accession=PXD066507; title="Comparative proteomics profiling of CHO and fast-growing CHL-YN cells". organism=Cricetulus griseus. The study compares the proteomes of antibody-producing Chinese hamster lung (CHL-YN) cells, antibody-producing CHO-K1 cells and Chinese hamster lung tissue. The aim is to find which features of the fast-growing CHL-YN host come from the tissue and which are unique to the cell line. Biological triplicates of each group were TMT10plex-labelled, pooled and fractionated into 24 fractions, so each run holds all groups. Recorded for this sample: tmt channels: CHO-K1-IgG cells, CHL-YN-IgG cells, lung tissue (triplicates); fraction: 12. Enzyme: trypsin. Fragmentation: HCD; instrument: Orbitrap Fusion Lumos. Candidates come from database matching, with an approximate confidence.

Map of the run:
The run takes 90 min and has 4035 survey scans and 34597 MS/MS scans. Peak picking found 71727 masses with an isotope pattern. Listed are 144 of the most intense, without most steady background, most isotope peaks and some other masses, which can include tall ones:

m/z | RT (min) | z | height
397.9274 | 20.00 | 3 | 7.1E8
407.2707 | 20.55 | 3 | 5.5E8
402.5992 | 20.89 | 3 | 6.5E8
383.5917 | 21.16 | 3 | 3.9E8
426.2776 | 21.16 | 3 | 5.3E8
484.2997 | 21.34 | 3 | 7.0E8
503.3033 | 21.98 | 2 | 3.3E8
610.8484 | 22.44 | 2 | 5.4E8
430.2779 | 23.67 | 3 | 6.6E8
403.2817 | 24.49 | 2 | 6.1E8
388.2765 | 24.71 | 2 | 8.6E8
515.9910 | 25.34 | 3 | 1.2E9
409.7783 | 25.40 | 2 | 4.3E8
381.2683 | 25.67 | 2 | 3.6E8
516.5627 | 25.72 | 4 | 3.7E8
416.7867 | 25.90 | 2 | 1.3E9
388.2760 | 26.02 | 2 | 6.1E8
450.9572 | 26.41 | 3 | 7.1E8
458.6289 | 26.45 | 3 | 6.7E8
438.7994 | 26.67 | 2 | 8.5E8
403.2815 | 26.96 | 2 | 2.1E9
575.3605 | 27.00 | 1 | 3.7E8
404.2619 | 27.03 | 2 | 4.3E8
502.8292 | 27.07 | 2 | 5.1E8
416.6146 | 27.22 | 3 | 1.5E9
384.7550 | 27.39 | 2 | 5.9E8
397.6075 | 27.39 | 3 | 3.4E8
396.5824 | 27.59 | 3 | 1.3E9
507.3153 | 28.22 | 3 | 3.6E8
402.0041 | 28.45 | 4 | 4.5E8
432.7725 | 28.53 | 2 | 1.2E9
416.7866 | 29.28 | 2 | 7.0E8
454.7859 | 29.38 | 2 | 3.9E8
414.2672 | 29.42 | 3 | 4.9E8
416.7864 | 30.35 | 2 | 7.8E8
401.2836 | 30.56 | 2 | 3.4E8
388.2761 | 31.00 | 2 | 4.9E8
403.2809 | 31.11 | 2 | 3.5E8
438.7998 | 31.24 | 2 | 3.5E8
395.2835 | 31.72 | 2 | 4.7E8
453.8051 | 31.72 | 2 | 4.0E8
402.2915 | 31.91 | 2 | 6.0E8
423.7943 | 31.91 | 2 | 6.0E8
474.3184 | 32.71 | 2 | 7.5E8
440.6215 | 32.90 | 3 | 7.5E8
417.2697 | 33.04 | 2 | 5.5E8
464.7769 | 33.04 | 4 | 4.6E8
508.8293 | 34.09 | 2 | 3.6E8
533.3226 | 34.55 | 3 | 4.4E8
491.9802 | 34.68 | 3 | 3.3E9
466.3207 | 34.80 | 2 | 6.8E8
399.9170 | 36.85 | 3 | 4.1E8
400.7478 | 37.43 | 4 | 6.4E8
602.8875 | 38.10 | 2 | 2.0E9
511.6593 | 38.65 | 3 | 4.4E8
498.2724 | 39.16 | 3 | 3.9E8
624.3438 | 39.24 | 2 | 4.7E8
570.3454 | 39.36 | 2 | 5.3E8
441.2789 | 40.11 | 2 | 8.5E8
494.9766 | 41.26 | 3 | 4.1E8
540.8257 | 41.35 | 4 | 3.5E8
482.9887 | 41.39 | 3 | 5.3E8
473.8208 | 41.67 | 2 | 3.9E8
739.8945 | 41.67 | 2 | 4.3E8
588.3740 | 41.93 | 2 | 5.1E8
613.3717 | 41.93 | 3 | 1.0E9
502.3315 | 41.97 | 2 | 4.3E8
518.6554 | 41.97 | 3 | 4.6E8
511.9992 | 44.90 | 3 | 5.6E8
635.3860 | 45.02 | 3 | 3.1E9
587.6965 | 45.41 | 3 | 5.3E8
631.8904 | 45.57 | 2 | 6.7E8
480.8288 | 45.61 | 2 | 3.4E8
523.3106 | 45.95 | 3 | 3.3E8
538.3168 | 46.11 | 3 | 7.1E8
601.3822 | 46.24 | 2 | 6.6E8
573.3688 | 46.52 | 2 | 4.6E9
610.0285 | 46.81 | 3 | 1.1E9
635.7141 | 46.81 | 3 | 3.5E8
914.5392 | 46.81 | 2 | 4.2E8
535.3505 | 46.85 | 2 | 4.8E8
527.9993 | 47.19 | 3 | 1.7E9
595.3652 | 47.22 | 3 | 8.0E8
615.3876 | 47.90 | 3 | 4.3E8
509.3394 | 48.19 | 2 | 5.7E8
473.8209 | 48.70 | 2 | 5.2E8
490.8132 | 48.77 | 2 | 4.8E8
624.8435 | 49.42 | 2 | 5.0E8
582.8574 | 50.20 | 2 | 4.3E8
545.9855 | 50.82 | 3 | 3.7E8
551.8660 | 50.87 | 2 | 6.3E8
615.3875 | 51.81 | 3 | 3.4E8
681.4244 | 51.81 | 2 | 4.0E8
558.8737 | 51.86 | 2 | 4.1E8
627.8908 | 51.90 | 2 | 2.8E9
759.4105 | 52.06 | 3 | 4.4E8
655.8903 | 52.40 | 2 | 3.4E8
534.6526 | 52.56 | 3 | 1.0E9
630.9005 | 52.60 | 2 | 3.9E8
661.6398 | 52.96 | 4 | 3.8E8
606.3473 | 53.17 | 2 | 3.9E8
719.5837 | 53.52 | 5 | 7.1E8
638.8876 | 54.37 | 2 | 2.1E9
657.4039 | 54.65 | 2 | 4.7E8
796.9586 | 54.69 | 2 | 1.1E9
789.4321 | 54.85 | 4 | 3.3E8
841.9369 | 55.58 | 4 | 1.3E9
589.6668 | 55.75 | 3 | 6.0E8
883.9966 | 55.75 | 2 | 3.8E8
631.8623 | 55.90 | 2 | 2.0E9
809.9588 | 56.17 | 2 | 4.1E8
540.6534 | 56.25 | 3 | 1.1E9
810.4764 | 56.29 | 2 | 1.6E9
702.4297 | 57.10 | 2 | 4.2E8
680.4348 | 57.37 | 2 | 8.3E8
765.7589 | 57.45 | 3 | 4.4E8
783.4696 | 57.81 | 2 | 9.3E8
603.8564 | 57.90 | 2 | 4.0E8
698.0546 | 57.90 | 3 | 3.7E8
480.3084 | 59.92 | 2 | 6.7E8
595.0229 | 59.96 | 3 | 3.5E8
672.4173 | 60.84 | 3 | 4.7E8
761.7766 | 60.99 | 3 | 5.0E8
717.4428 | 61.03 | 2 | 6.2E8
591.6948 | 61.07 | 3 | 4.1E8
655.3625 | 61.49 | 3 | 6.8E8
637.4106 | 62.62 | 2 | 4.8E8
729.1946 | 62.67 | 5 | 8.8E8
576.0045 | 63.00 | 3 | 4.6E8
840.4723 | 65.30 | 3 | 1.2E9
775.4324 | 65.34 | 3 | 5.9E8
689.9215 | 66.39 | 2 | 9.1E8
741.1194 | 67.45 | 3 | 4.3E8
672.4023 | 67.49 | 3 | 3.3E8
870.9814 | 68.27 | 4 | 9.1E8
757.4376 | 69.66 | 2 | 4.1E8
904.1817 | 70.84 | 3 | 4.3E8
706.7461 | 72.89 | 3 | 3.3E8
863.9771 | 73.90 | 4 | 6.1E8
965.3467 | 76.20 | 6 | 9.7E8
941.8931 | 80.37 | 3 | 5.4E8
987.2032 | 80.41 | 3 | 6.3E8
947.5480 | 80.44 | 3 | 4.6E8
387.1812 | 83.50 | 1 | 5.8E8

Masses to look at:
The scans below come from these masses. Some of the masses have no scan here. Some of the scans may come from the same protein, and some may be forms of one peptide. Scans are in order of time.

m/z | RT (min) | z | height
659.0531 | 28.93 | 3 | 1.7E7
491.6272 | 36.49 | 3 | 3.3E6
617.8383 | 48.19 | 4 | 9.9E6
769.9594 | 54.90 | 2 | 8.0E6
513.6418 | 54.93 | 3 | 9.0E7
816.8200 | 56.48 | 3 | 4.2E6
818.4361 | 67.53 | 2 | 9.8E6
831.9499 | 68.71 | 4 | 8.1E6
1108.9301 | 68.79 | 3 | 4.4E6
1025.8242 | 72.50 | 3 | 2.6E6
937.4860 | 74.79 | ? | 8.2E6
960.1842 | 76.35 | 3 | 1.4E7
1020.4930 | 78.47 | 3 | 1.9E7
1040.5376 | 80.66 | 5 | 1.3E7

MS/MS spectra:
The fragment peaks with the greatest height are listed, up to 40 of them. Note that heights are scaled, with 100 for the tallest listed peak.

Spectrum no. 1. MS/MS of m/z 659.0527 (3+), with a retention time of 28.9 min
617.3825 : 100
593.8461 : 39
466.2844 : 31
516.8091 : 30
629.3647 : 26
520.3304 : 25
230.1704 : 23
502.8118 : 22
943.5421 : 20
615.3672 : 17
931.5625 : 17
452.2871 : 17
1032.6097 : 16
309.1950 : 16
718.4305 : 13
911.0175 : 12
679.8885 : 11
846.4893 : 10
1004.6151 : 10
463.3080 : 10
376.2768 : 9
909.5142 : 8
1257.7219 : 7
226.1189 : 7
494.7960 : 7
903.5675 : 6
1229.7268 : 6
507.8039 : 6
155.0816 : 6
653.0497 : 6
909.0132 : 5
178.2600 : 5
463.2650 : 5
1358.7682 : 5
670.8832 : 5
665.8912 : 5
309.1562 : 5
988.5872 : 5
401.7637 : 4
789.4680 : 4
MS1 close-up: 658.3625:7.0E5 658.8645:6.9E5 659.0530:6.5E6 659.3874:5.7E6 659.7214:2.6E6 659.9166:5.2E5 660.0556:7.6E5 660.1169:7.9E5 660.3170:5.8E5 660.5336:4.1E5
Marked peaks: {"376.2768": "y1", "463.3080": "y2", "520.3304": "y3", "617.3825": "y4", "309.1950": "y4(2+)", "718.4305": "y5", "789.4680": "y6", "846.4893": "y7", "943.5421": "y8", "401.7637": "b4(2+)", "931.5625": "b5", "466.2844": "b5(2+)", "1032.6097": "b6", "516.8091": "b6(2+)", "593.8461": "b8(2+)", "1257.7219": "b9", "629.3647": "b9(2+)", "1358.7682": "b10", "679.8885": "b10(2+)", "463.2650": "y8-18(2+)", "507.8039": "b6-18(2+)", "670.8832": "b10-18(2+)", "903.5675": "a5", "1004.6151": "a6", "1229.7268": "a9", "653.0497": "precursor-18(3+)", "155.0816": "int(PG)", "226.1189": "int(PGA)", "230.1704": "tag ion"}
Hits:
  (tmt)-AK(tmt)GSETPGATPGSK(tmt), 99%

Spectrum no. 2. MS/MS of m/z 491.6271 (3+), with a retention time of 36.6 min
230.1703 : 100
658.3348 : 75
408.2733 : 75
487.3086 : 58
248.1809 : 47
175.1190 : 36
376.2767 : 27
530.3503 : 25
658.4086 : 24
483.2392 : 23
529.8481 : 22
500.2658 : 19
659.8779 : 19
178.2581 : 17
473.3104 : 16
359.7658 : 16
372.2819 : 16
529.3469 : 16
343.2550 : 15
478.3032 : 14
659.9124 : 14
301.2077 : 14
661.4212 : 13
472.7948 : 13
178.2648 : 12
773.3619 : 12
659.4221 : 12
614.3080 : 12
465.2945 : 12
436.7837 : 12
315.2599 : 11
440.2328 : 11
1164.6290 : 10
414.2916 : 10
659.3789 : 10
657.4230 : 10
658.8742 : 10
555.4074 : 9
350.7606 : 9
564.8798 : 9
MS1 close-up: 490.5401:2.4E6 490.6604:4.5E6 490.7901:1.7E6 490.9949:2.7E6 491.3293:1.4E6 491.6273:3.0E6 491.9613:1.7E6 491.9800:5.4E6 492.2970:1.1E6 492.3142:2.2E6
Marked peaks: {"175.1190": "y1", "500.2658": "y4", "658.3348": "y6", "773.3619": "y7", "343.2550": "b1", "350.7606": "b2(2+)", "408.2733": "b3(2+)", "436.7837": "b4(2+)", "487.3086": "b5(2+)", "483.2392": "y4-17", "478.3032": "b5-18(2+)", "315.2599": "a1", "230.1703": "tag ion"}
Hits:
  (tmt)-IK(tmt)N(deam)GTPPMR, 99%

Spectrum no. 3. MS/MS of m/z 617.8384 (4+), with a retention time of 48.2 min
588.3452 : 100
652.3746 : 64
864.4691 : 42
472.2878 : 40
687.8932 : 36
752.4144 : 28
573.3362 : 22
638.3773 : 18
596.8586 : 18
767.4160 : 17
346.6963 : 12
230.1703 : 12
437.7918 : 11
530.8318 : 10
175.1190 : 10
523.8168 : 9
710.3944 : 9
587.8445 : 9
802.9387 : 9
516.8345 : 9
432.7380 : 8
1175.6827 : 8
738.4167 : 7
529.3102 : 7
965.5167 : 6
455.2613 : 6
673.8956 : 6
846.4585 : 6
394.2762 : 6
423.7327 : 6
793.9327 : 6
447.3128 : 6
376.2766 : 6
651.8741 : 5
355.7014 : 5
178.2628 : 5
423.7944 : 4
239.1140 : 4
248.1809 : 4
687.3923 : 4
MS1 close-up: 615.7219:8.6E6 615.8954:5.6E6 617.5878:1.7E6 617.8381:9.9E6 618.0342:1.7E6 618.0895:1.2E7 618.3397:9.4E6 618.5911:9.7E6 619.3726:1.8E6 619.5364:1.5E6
Marked peaks: {"175.1190": "y1", "472.2878": "y4", "573.3362": "y5", "710.3944": "y6", "355.7014": "y6(2+)", "767.4160": "y7", "864.4691": "y8", "432.7380": "y8(2+)", "965.5167": "y9", "394.2762": "b3(2+)", "437.7918": "b4(2+)", "530.8318": "b5(2+)", "1175.6827": "b6", "588.3452": "b6(2+)", "652.3746": "b7(2+)", "687.8932": "b8(2+)", "752.4144": "b9(2+)", "802.9387": "b10(2+)", "455.2613": "y4-17", "346.6963": "y6-18(2+)", "846.4585": "y8-18", "423.7327": "y8-18(2+)", "793.9327": "b10-18(2+)", "239.1140": "int(HT)", "230.1703": "tag ion"}
Hits:
  (tmt)-K(tmt)LSSWDQAETPGHTPSLR, 99%

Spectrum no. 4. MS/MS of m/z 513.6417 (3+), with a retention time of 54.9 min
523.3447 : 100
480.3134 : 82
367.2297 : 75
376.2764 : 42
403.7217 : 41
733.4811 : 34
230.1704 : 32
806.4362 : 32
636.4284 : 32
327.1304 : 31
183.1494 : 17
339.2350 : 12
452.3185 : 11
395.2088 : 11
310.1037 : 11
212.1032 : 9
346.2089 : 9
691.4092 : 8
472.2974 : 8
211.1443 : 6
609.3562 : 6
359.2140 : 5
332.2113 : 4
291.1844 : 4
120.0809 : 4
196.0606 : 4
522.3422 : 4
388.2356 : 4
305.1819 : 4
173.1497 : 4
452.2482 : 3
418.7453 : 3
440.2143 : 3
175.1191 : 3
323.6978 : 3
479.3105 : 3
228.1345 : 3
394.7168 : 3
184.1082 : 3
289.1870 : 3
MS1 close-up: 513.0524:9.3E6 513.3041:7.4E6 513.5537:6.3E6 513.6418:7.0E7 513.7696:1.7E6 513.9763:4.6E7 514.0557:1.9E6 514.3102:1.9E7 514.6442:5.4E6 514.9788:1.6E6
Marked peaks: {"376.2764": "y1", "523.3447": "y2", "636.4284": "y3", "733.4811": "y4", "367.2297": "b1", "480.3134": "b2", "289.1870": "b3(2+)", "691.4092": "b4", "346.2089": "b4(2+)", "806.4362": "b5", "403.7217": "b5(2+)", "452.2482": "b6(2+)", "394.7168": "b5-18(2+)", "395.2088": "b5-17(2+)", "339.2350": "a1", "452.3185": "a2", "183.1494": "int(LP-28)", "184.1082": "int(PN-28)", "211.1443": "int(LP)", "212.1032": "int(PN)", "327.1304": "int(PND)", "440.2143": "int(LPND)", "120.0809": "F immonium", "230.1704": "tag ion"}
Hits:
  (tmt)-HLPNDPLFK(tmt), 99%

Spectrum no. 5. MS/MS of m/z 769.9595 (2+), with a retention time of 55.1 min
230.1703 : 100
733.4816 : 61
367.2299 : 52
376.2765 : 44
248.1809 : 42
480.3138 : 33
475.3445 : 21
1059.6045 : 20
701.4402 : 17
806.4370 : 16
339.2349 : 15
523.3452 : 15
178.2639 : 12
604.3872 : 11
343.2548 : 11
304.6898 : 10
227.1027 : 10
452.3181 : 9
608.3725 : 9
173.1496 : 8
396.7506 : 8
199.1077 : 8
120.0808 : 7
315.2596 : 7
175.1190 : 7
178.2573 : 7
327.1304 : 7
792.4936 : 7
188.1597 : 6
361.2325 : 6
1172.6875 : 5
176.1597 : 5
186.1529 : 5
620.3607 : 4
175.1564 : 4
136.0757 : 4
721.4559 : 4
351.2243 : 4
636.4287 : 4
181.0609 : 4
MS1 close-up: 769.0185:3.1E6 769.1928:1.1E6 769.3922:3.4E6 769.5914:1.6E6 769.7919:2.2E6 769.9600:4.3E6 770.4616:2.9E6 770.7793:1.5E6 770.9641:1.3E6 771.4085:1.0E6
Same neutral mass as scan 4, at another charge and at about the same time. Shared peaks include that scan's b1, b2, b5, y1, y2, y3 and y4.
Marked peaks: {"376.2765": "y1", "523.3452": "y2", "636.4287": "y3", "733.4816": "y4", "1059.6045": "y7", "1172.6875": "y8", "367.2299": "b1", "480.3138": "b2", "806.4370": "b5", "339.2349": "a1", "452.3181": "a2", "327.1304": "int(PND)", "120.0808": "F immonium", "230.1703": "tag ion"}
Hits:
  (tmt)-HLPNDPLFK(tmt), 99%

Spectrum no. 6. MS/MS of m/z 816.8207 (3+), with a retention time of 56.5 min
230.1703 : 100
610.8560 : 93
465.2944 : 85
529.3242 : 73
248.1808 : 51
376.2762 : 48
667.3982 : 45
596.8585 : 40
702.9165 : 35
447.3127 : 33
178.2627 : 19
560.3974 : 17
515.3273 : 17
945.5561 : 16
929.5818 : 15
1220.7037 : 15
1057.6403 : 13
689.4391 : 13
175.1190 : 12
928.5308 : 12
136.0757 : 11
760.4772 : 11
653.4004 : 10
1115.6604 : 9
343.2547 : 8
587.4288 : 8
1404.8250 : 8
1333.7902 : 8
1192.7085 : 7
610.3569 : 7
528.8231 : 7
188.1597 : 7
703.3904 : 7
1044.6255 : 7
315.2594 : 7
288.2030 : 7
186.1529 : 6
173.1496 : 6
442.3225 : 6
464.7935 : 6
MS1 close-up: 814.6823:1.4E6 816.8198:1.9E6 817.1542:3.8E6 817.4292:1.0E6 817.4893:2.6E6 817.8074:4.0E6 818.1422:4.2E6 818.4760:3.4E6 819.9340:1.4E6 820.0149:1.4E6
Marked peaks: {"376.2762": "y1", "447.3127": "y2", "560.3974": "y3", "689.4391": "y4", "760.4772": "y5", "945.5561": "y7", "1044.6255": "y8", "1115.6604": "y9", "587.4288": "b1", "929.5818": "b4", "465.2944": "b4(2+)", "1057.6403": "b5", "529.3242": "b5(2+)", "1220.7037": "b6", "610.8560": "b6(2+)", "1333.7902": "b7", "667.3982": "b7(2+)", "1404.8250": "b8", "702.9165": "b8(2+)", "928.5308": "y7-17", "1192.7085": "a6", "136.0757": "Y immonium", "230.1703": "tag ion"}
Hits:
  (tmt)-K(tmt)INDQYIAVQGAELAK(tmt), 99%

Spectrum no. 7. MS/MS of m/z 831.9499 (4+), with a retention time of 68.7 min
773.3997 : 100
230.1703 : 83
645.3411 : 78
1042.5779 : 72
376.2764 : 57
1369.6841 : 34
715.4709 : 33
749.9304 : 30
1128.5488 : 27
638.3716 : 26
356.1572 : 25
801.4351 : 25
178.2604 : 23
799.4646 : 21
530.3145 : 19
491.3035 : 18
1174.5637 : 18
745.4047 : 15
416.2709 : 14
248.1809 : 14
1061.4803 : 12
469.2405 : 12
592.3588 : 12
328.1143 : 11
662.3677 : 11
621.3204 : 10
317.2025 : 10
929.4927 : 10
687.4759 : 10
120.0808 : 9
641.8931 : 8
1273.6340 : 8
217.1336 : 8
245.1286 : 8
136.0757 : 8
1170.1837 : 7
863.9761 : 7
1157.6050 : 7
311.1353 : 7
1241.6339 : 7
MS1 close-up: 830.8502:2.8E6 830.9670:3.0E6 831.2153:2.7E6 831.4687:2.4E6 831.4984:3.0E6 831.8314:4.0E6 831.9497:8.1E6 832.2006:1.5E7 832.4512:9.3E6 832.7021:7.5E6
Marked peaks: {"376.2764": "y1", "491.3035": "y2", "638.3716": "y3", "801.4351": "y4", "929.4927": "y5", "1042.5779": "y6", "1157.6050": "y7", "1369.6841": "y9", "863.9761": "y10(2+)", "317.2025": "b1", "416.2709": "b2", "530.3145": "b3", "645.3411": "b4", "773.3997": "b5", "1128.5488": "b9", "1241.6339": "b10", "745.4047": "a5", "217.1336": "int(PF-28)", "245.1286": "int(PF)", "328.1143": "int(PDD)", "356.1572": "int(PSGN)", "469.2405": "int(PSGNL)", "715.4709": "int(PFLK(tmt))", "120.0808": "F immonium", "136.0757": "Y immonium", "230.1703": "tag ion"}
Hits:
  (tmt)-SVNDQPSGNLPFLK(tmt)PDDIQYFDK(tmt), 99%

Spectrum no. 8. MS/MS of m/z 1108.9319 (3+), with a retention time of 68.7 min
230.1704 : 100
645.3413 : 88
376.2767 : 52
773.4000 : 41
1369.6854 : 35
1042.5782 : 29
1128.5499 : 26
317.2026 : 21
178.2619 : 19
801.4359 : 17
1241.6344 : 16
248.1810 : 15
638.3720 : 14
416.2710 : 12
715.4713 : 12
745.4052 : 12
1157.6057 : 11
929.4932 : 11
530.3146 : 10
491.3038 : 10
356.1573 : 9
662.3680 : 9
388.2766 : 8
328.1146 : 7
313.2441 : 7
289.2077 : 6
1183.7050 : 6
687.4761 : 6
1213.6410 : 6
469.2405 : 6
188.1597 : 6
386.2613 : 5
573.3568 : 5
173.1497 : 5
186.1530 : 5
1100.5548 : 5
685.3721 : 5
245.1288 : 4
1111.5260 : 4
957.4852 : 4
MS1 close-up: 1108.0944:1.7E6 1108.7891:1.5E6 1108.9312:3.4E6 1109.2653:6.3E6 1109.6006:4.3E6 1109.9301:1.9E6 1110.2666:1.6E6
The same neutral mass as scan 7, in a different charge state and at about the same time. Shared peaks include that scan's y1, y2, y3, y4, y5, y6, y7 and y9.
Marked peaks: {"376.2767": "y1", "491.3038": "y2", "638.3720": "y3", "801.4359": "y4", "929.4932": "y5", "1042.5782": "y6", "1157.6057": "y7", "1369.6854": "y9", "317.2026": "b1", "416.2710": "b2", "530.3146": "b3", "645.3413": "b4", "773.4000": "b5", "957.4852": "b7", "1128.5499": "b9", "1241.6344": "b10", "1111.5260": "b9-17", "289.2077": "a1", "388.2766": "a2", "745.4052": "a5", "1100.5548": "a9", "1213.6410": "a10", "245.1288": "int(PF)", "328.1146": "int(PDD)", "356.1573": "int(PSGN)", "469.2405": "int(PSGNL)", "685.3721": "int(K(tmt)PDD)", "715.4713": "int(PFLK(tmt))", "230.1704": "tag ion"}
Hits:
  (tmt)-SVNDQPSGNLPFLK(tmt)PDDIQYFDK(tmt), 99%

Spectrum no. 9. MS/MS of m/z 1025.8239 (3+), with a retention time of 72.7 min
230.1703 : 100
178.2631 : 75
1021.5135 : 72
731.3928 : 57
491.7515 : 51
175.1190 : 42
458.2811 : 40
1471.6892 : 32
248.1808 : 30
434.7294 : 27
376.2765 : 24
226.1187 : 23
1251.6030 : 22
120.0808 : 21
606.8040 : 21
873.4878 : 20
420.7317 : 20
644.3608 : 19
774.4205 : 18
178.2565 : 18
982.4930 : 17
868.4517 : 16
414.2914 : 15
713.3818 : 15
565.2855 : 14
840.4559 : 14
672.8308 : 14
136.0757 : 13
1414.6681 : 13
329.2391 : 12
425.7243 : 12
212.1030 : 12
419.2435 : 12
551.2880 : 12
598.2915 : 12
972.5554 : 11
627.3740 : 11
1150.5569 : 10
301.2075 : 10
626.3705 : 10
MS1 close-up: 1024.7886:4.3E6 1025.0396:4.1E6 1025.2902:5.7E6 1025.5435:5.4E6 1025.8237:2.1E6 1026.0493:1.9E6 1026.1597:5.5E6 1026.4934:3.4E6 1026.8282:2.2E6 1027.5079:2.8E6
Marked peaks: {"175.1190": "y1", "419.2435": "y3", "1021.5135": "y8", "1150.5569": "y9", "1251.6030": "y10", "1414.6681": "y11", "1471.6892": "y12", "458.2811": "b2", "644.3608": "b3", "731.3928": "b4", "868.4517": "b5", "434.7294": "b5(2+)", "982.4930": "b6", "491.7515": "b6(2+)", "565.2855": "b7(2+)", "672.8308": "b9(2+)", "713.3818": "b4-18", "425.7243": "b5-18(2+)", "606.8040": "b8-18(2+)", "840.4559": "a5", "226.1187": "int(PQ)", "120.0808": "F immonium", "136.0757": "Y immonium", "230.1703": "tag ion"}
Hits:
  (tmt)-LDWSHNFTNM(ox)LGYTEPQFTELMR, 99%

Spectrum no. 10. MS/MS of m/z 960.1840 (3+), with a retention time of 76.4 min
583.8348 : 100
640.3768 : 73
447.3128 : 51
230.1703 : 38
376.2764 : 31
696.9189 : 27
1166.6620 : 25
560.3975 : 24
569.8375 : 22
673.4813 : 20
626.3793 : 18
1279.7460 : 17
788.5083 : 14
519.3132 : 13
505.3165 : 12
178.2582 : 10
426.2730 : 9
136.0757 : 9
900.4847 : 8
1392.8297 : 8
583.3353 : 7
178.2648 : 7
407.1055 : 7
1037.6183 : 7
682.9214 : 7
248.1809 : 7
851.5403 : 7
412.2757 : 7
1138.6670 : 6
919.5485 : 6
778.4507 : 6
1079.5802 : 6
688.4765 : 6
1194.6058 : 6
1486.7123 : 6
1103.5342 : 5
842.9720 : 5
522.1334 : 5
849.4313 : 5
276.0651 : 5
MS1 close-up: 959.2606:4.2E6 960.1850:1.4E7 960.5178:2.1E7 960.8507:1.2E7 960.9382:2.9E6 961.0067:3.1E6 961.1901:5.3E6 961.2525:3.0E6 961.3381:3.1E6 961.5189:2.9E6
Marked peaks: {"376.2764": "y1", "447.3128": "y2", "560.3975": "y3", "673.4813": "y4", "788.5083": "y5", "919.5485": "y6", "1079.5802": "y7", "1194.6058": "y8", "1486.7123": "y10", "688.4765": "b2", "851.5403": "b3", "426.2730": "b3(2+)", "1037.6183": "b4", "519.3132": "b4(2+)", "1166.6620": "b5", "583.8348": "b5(2+)", "1279.7460": "b6", "640.3768": "b6(2+)", "1392.8297": "b7", "696.9189": "b7(2+)", "778.4507": "b8(2+)", "842.9720": "b9(2+)", "900.4847": "b10(2+)", "1103.5342": "b13(2+)", "1138.6670": "a5", "276.0651": "int(DC(cam))", "407.1055": "int(DC(cam)M)", "522.1334": "int(DC(cam)MD)", "136.0757": "Y immonium", "230.1703": "tag ion"}
Hits:
  (tmt)-TK(tmt)YWELIYEDC(cam)MDLIAK(tmt), 99%

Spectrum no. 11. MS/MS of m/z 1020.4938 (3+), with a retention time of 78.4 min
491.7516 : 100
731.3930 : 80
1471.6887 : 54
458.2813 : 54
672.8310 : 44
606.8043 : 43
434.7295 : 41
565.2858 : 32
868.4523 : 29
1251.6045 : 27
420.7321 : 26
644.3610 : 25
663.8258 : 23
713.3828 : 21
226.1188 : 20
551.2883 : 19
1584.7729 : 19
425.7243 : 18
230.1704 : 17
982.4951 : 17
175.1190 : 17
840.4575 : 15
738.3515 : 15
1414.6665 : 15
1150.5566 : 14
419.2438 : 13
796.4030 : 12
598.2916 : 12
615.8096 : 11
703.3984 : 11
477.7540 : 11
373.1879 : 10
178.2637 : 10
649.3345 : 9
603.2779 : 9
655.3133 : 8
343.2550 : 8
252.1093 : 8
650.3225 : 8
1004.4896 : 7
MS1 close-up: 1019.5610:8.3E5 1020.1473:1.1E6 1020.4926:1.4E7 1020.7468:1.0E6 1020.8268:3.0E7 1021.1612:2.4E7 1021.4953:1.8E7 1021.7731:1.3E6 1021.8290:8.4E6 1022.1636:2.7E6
Against scan 9, the neutral mass is about 15.99 Da lighter. The peaks in common include that scan's b7(2+), b9(2+), y1, y3, y9, y10, y11 and y12.
Marked peaks: {"175.1190": "y1", "419.2438": "y3", "649.3345": "y5", "796.4030": "y6", "1150.5566": "y9", "1251.6045": "y10", "1414.6665": "y11", "1471.6887": "y12", "1584.7729": "y13", "343.2550": "b1", "458.2813": "b2", "644.3610": "b3", "731.3930": "b4", "868.4523": "b5", "434.7295": "b5(2+)", "982.4951": "b6", "491.7516": "b6(2+)", "565.2858": "b7(2+)", "615.8096": "b8(2+)", "672.8310": "b9(2+)", "738.3515": "b10(2+)", "1004.4896": "y8-17", "713.3828": "b4-18", "425.7243": "b5-18(2+)", "606.8043": "b8-18(2+)", "663.8258": "b9-18(2+)", "703.3984": "a4", "840.4575": "a5", "226.1188": "int(PQ)", "252.1093": "int(HN)", "373.1879": "int(PQF)", "603.2779": "int(PQFTE)", "230.1704": "tag ion"}
Hits:
  (tmt)-LDWSHNFTNMLGYTEPQFTELMR, 99%

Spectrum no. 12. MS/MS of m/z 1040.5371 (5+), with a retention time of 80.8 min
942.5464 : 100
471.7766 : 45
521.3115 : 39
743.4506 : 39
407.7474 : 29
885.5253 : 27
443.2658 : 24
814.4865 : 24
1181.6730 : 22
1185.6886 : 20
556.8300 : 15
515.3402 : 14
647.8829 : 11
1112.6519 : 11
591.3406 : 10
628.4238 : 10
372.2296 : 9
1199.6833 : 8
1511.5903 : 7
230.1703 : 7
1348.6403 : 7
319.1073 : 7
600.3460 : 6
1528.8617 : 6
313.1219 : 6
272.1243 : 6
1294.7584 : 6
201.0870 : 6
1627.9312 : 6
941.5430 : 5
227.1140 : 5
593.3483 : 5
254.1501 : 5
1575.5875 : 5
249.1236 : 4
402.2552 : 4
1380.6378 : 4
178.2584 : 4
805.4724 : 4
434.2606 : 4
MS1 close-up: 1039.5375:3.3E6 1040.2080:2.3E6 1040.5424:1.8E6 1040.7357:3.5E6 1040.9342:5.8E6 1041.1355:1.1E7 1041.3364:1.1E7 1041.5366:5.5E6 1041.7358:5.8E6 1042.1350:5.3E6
Marked peaks: none made
Hits: no confident match

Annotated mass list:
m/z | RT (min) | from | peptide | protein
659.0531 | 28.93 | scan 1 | (tmt)-AK(tmt)GSETPGATPGSK(tmt) | Sf3b1
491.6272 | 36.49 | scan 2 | (tmt)-IK(tmt)N(deam)GTPPMR | Sf3b1
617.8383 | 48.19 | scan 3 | (tmt)-K(tmt)LSSWDQAETPGHTPSLR | Sf3b1
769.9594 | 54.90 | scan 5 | (tmt)-HLPNDPLFK(tmt) | Citrate synthase (A0A9J7F5P3)
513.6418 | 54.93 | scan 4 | (tmt)-HLPNDPLFK(tmt) | Citrate synthase (A0A9J7F5P3)
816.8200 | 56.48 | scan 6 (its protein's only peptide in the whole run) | (tmt)-K(tmt)INDQYIAVQGAELAK(tmt) | Tmem168 (rests on one peptide)
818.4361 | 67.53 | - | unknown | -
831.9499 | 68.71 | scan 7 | (tmt)-SVNDQPSGNLPFLK(tmt)PDDIQYFDK(tmt) | Sf3b1
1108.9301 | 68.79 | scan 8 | (tmt)-SVNDQPSGNLPFLK(tmt)PDDIQYFDK(tmt) | Sf3b1
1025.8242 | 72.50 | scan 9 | (tmt)-LDWSHNFTNM(ox)LGYTEPQFTELMR | Citrate synthase (A0A9J7F5P3)
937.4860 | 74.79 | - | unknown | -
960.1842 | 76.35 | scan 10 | (tmt)-TK(tmt)YWELIYEDC(cam)MDLIAK(tmt) | Citrate synthase (A0A9J7F5P3)
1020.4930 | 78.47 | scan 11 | (tmt)-LDWSHNFTNMLGYTEPQFTELMR | Citrate synthase (A0A9J7F5P3)
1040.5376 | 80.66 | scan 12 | unknown | -

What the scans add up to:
- Scans 1, 2, 3, 7 and 8: 4 peptides of Splicing factor 3B subunit 1 (Sf3b1, A0A8C2MEL6). These scans cover residues 215-232, 240-253, 456-478 and 505-513 of its 1305 residues.
- Scans 4, 5, 9, 10 and 11: 3 peptides of Citrate synthase (Cs, A0A9J7F5P3). These scans cover residues 192-208, 234-256 and 367-375 of its 466 residues.